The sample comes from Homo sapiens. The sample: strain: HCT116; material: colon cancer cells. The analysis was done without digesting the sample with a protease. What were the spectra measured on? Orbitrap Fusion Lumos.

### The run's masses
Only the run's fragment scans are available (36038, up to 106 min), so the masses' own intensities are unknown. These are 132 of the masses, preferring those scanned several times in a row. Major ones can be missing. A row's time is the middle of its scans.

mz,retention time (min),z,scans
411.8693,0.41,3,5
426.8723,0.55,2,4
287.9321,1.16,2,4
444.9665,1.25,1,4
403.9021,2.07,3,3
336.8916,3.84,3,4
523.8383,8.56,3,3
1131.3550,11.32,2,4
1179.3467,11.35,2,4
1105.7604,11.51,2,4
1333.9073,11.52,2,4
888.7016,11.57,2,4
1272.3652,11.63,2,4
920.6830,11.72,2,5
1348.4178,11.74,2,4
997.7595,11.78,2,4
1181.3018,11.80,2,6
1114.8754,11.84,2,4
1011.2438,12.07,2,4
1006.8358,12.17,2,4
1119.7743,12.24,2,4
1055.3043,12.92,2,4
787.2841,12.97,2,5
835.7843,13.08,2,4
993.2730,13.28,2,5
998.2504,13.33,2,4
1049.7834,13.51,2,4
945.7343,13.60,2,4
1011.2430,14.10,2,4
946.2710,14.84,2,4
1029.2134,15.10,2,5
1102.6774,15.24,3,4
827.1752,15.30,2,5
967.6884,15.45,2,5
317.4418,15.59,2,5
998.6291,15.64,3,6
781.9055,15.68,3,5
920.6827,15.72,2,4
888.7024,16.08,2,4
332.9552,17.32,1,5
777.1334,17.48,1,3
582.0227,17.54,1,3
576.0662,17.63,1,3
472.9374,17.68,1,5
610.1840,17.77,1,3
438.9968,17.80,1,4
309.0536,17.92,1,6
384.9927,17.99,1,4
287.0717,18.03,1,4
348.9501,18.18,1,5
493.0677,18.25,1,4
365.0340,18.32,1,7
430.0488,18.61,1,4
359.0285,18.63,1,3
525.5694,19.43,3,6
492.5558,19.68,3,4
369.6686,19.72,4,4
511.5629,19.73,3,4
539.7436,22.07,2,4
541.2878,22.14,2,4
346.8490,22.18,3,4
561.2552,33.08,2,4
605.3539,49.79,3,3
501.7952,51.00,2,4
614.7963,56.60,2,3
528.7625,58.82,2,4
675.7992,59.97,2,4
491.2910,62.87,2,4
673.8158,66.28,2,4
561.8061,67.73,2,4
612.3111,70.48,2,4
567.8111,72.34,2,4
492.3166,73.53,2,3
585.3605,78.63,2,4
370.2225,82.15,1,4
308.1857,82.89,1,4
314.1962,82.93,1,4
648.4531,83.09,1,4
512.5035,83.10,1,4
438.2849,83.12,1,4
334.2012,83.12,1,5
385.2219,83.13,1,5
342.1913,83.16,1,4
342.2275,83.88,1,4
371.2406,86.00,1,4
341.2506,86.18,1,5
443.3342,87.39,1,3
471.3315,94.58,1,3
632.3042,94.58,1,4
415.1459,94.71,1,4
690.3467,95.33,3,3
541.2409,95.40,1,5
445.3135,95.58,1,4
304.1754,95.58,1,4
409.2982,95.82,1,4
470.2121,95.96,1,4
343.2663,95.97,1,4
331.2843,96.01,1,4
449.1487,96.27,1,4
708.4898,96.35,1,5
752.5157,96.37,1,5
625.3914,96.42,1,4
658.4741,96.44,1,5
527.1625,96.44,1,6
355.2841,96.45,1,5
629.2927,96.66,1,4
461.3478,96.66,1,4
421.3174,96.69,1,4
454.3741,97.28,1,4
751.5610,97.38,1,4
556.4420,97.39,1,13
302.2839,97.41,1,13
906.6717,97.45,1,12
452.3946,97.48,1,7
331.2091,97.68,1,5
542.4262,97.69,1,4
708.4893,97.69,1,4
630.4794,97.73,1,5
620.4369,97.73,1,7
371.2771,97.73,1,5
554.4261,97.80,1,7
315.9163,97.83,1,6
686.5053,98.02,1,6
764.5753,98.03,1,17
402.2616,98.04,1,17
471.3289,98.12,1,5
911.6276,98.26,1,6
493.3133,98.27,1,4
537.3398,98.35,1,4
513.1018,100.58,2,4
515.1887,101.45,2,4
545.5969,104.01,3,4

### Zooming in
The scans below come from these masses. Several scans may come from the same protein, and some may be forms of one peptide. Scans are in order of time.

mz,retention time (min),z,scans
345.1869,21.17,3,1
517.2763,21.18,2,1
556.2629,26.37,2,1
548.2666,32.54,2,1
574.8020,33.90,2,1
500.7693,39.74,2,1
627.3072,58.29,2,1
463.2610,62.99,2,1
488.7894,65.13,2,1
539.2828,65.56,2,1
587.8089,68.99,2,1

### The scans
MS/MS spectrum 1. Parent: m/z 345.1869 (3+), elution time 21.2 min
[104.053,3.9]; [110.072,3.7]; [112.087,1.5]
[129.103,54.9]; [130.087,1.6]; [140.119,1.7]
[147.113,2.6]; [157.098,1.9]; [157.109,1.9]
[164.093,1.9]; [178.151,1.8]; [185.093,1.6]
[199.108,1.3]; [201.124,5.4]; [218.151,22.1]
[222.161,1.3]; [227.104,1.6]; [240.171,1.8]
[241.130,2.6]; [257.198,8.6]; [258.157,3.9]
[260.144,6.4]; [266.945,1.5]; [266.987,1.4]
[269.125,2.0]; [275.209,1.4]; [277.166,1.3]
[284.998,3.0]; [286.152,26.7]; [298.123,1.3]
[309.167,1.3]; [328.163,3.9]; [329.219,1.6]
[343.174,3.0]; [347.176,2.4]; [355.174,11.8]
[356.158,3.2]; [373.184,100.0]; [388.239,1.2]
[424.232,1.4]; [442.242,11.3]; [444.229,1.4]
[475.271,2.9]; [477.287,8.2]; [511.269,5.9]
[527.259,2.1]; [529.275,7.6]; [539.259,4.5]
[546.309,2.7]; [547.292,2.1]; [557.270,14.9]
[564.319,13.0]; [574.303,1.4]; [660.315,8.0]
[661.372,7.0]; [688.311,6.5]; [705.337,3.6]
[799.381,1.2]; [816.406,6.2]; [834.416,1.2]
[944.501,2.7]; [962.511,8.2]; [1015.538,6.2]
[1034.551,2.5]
Candidates: {"RESPSMKKA": "99%"}
Protein: COMM domain-containing protein 10 (COMMD10, Q9Y6G5)
Interpreted peaks: 104.053 Imm-M, 112.087 Imm-R-NH3, 157.098 int SP-CO, 185.093 int SP, 201.124 y2-NH3, 218.151 y2, 257.198 int KK, 258.157 a2, 260.144 int MK, 269.125 b2-NH3, 286.152 b2, 329.219 y3-NH3, 347.176 int SMK, 355.174 b3-H2O, 356.158 b3-NH3, 373.184 b3, 388.239 int MKK, 444.229 int PSMK, 475.271 int SMKK, 477.287 y4, 529.275 a5, 539.259 b5-H2O, 546.309 y5-H2O, 547.292 y5-NH3, 557.270 b5, 564.319 y5, 660.315 a6, 661.372 y6, 688.311 b6, 799.381 b7-NH3, 816.406 b7, 944.501 b8

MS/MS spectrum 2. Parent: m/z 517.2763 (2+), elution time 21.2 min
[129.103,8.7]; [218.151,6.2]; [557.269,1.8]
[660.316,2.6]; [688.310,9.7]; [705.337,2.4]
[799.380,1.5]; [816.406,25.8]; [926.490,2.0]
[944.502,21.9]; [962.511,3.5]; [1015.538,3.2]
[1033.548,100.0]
Same neutral mass as scan 1, in a different charge state and at about the same time. Recurring here: that scan's b5, b6, b7, b8 and y2.
Candidates: {"RESPSMKKA": "99%"}
Protein: COMM domain-containing protein 10 (COMMD10, Q9Y6G5)
Interpreted peaks: 218.151 y2, 557.269 b5, 660.316 a6, 688.310 b6, 799.380 b7-NH3, 816.406 b7, 926.490 b8-H2O, 944.502 b8, 1033.548 parent

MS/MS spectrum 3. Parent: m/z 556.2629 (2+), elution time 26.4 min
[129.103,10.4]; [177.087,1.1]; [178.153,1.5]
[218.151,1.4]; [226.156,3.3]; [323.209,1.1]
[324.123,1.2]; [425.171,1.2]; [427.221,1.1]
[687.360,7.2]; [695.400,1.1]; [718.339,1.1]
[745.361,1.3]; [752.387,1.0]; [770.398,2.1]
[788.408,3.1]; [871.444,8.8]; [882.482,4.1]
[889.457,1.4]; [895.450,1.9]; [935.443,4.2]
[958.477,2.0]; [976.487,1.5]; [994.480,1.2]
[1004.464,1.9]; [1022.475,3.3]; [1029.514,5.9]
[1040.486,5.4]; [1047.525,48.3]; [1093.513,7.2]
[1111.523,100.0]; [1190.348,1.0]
Candidates: {"SERWKTM(ox)SA": "90%"}
Protein: High mobility group protein B1 (HMGB1, P09429) (or a close relative)
Interpreted peaks: 177.087 y2, 324.123 y3, 425.171 y4, 687.360 b5, 770.398 b6-H2O, 788.408 b6, 871.444 b7-CH4SO, 895.450 y7, 935.443 b7, 958.477 b8-CH4SO, 994.480 a8, 1004.464 b8-H2O, 1022.475 b8, 1111.523 parent

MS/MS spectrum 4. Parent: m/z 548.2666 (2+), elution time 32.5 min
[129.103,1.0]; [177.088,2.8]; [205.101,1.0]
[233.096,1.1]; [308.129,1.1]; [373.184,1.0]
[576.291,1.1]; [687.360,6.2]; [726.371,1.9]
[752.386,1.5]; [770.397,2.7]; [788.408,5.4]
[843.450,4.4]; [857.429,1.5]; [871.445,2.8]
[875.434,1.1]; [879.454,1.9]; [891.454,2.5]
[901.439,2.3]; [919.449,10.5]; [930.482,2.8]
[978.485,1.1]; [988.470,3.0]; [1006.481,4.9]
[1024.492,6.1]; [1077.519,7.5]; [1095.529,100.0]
Relative to scan 3, the neutral mass is about 15.99 Da lighter. The peaks in common include that scan's b5, b6 and y2. Shifted by that mass: that scan's b7 to 919.449, b8 to 1006.481, y3 to 308.129, y7 to 879.454.
Candidates: {"SERWKTMSA": "99%"}
Protein: High mobility group protein B1 (HMGB1, P09429) (or a close relative)
Interpreted peaks: 177.088 y2, 308.129 y3, 373.184 b3, 687.360 b5, 770.397 b6-H2O, 788.408 b6, 879.454 y7, 891.454 a7, 901.439 b7-H2O, 919.449 b7, 978.485 a8, 988.470 b8-H2O, 1006.481 b8, 1095.529 parent

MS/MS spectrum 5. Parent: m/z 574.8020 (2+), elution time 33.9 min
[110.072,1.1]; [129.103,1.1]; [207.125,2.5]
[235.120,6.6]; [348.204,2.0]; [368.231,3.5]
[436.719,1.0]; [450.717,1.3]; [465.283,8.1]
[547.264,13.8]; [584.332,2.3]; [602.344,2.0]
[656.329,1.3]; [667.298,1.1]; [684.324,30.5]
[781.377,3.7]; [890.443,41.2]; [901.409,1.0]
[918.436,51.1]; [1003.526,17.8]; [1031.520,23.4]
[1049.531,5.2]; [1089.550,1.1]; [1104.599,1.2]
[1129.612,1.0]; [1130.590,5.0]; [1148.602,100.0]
Candidates: {"RQFDHPHIV": "99%"}
Protein: Focal adhesion kinase 1 (PTK2, Q05397)
Interpreted peaks: 110.072 Imm-H, 207.125 int HP-CO, 235.120 int HP, 348.204 int PHI, 368.231 y3, 450.717 b7-H2O 2+, 465.283 y4, 547.264 b4, 602.344 y5, 656.329 a5, 667.298 b5-NH3, 684.324 b5, 781.377 b6, 890.443 a7, 901.409 b7-NH3, 918.436 b7, 1003.526 a8, 1031.520 b8, 1148.602 parent

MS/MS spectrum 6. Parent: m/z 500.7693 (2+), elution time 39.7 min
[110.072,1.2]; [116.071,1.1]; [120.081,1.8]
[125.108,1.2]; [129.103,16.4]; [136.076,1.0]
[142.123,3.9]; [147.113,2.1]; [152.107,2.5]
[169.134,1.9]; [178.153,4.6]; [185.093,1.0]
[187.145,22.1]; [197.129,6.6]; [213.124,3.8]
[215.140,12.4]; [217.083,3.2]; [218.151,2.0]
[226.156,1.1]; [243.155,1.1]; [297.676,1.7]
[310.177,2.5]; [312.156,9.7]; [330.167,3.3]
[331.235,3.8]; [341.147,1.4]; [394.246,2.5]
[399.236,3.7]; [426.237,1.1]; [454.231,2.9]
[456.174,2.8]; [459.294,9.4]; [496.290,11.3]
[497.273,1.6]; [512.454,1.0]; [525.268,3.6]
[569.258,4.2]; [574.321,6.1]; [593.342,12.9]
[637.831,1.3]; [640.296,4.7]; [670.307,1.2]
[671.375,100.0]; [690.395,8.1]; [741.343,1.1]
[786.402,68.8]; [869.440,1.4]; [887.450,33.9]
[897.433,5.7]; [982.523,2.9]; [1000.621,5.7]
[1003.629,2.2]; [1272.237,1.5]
Candidates: {"LTDPDGALAK": "99%"}
Protein: Dynactin subunit 2 (DCTN2, Q13561)
Interpreted peaks: 129.103 y1-H2O, 147.113 y1, 187.145 a2, 197.129 b2-H2O, 215.140 b2, 217.083 int TD, 218.151 y2, 312.156 b3-H2O, 330.167 b3, 331.235 y3, 341.147 int PDGA, 454.231 int PDGAL, 459.294 y5, 525.268 int PDGALA, 574.321 y6, 670.307 b7, 671.375 y7, 786.402 y8, 869.440 y9-H2O, 887.450 y9

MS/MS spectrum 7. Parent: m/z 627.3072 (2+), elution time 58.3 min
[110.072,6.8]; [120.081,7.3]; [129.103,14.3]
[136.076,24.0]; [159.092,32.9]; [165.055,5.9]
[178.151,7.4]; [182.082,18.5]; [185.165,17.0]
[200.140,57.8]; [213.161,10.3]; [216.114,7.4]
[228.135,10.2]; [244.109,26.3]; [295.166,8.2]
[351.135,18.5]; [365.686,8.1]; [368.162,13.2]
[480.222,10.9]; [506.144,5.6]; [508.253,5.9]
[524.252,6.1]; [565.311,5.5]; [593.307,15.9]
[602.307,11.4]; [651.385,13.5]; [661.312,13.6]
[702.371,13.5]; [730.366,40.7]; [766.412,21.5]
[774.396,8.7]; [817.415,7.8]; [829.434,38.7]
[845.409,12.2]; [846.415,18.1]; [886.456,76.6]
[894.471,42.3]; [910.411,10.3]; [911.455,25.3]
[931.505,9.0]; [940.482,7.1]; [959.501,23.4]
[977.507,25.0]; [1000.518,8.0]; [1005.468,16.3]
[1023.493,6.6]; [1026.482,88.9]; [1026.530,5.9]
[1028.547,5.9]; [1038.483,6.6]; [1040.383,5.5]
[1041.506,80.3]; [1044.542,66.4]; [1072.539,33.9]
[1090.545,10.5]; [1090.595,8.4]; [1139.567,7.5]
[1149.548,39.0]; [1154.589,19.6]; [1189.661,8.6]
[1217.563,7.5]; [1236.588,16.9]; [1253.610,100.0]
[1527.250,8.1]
Candidates: {"NIDHLHVGWY": "99%"}
Protein: Eukaryotic translation initiation factor 3 subunit H (EIF3H, O15372)
Interpreted peaks: 110.072 Imm-H, 136.076 Imm-Y, 159.092 Imm-W, 182.082 y1, 200.140 a2, 216.114 int GW-CO, 228.135 b2, 244.109 int GW, 365.686 b6 2+, 368.162 y2, 480.222 b4, 524.252 y4, 565.311 a5, 593.307 b5, 661.312 y5, 702.371 a6, 730.366 b6, 774.396 y6, 829.434 b7, 886.456 b8, 911.455 y7, 1026.482 y8, 1044.542 a9, 1072.539 b9, 1139.567 y9, 1253.610 parent

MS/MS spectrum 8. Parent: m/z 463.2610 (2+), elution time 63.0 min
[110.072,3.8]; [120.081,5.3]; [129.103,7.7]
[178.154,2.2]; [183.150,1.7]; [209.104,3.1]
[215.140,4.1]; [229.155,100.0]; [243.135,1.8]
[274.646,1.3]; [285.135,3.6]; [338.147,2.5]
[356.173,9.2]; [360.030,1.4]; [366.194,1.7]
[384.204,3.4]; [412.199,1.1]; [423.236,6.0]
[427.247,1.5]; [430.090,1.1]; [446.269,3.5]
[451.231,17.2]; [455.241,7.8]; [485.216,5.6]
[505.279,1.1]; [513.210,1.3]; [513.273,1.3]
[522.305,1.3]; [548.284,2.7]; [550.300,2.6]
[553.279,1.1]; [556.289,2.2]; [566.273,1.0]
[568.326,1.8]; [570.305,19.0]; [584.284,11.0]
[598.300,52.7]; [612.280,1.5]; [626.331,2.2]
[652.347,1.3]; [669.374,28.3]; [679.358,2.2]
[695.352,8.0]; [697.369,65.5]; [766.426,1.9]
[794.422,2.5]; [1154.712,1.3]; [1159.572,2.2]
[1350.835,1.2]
Candidates: {"LEAHFVPL": "99%"}
Protein: Serine/threonine-protein phosphatase 2A 65 kDa regulatory subunit A alpha isoform (PPP2R1A, P30153)
Interpreted peaks: 110.072 Imm-H, 120.081 Imm-F, 209.104 int AH, 215.140 a2, 229.155 y2, 243.135 b2, 285.135 int HF, 338.147 int EAH, 356.173 int AHF, 384.204 int HFV, 423.236 a4, 451.231 b4, 455.241 int AHFV, 485.216 int EAHF, 570.305 a5, 598.300 b5, 669.374 a6, 679.358 b6-H2O, 697.369 b6, 766.426 a7, 794.422 b7

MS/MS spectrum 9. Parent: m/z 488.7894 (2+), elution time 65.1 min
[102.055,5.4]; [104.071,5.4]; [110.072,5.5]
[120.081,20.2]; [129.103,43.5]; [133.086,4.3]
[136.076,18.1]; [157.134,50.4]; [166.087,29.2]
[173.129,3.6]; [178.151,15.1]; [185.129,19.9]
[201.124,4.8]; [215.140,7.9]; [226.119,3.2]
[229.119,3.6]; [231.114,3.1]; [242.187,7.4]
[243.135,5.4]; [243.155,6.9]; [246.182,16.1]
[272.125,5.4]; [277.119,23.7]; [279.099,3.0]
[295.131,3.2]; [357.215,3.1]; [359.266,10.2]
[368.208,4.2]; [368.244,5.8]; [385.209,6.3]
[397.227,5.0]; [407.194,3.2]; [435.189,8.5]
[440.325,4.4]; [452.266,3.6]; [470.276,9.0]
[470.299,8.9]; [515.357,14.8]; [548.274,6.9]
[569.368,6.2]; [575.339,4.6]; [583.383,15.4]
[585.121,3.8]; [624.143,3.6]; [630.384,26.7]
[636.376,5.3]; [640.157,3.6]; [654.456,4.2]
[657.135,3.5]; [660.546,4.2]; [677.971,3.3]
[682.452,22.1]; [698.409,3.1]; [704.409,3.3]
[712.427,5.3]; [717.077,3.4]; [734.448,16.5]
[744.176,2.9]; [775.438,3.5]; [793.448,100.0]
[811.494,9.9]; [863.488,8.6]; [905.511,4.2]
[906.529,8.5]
Candidates: {"LEKVLVEF": "95%"}
Protein: COMM domain-containing protein 10 (COMMD10, Q9Y6G5)
Interpreted peaks: 102.055 Imm-E, 120.081 Imm-F, 166.087 y1, 215.140 a2, 243.135 b2, 277.119 y2-H2O, 295.131 y2, 357.215 int EKV, 440.325 int KVLV, 470.299 b4, 583.383 b5, 654.456 a6, 682.452 b6, 734.448 y6, 811.494 b7, 863.488 y7

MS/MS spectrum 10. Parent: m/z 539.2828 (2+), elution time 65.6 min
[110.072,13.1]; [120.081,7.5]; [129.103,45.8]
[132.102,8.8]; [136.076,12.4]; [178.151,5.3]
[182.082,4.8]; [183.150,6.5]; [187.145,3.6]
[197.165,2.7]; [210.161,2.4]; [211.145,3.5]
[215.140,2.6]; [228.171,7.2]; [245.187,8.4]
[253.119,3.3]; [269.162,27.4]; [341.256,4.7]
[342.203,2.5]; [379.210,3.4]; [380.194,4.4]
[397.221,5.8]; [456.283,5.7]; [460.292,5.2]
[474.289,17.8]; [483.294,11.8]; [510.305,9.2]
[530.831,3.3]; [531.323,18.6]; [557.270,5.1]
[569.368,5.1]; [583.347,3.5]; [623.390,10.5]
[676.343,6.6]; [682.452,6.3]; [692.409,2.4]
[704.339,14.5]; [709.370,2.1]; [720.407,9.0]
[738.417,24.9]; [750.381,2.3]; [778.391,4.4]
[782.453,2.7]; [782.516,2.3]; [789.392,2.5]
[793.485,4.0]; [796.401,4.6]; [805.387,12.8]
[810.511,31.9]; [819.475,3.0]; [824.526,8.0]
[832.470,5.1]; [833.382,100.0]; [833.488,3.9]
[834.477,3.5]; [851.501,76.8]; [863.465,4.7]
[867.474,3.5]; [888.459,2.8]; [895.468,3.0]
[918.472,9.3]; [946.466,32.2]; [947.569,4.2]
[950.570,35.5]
Candidates: {"AEREAFELL": "95%"}
Protein: Lysine-specific demethylase 5C (KDM5C, P41229) (or a close relative)
Interpreted peaks: 120.081 Imm-F, 132.102 y1, 245.187 y2, 557.270 b5, 676.343 a6, 704.339 b6, 805.387 a7, 833.382 b7, 918.472 a8, 946.466 b8
Probably mixed in: KVLDILQHI/2 at m/z 539.83, with 228.171 b2, 269.162 y2, 341.256 b3, 397.221 y3, 456.283 b4, 510.305 y4, 569.368 b5, 623.390 y5, 682.452 b6, 738.417 y6, 810.511 b7, 851.501 y7, 947.569 b8, 950.570 y8

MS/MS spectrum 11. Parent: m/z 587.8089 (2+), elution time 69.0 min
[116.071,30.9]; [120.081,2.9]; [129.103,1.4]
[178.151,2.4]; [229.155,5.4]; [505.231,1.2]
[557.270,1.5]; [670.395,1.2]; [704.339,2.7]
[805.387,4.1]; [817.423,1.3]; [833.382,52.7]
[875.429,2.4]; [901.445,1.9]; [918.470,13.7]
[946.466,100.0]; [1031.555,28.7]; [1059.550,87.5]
Against scan 10, this peptide measures about 97.05 Da heavier. Recurring here: that scan's b5, b6, b7 and b8. Moved by the same mass: that scan's y1 to 229.155 (y2 here).
Candidates: {"AEREAFELLP": "99%"}
Protein: Lysine-specific demethylase 5C (KDM5C, P41229) (or a close relative)
Interpreted peaks: 116.071 y1, 120.081 Imm-F, 229.155 y2, 557.270 b5, 704.339 b6, 805.387 a7, 833.382 b7, 918.470 a8, 946.466 b8, 1031.555 a9, 1059.550 b9

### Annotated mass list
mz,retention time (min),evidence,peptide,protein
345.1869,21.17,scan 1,RESPSMKKA,COMMD10
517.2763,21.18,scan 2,RESPSMKKA,COMMD10
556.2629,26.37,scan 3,SERWKTM(ox)SA,HMGB1 (or a close relative)
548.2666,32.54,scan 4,SERWKTMSA,HMGB1 (or a close relative)
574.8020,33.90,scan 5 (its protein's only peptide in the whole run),RQFDHPHIV,PTK2 (rests on one peptide)
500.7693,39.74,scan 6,LTDPDGALAK,DCTN2
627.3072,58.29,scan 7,NIDHLHVGWY,EIF3H
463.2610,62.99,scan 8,LEAHFVPL,PPP2R1A
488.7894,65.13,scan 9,LEKVLVEF,COMMD10
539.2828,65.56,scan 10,AEREAFELL,KDM5C (or a close relative)
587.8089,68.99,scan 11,AEREAFELLP,KDM5C (or a close relative)

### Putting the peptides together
- Scans 1, 2 and 9: 2 peptides of COMM domain-containing protein 10 (COMMD10, Q9Y6G5). These scans cover residues 10-18 and 172-179 of its 202 residues.
- Scans 10 and 11: 2 peptides of Lysine-specific demethylase 5C (KDM5C, P41229). These scans cover residues 692-701 of its 1560 residues. Each could also come from a close relative.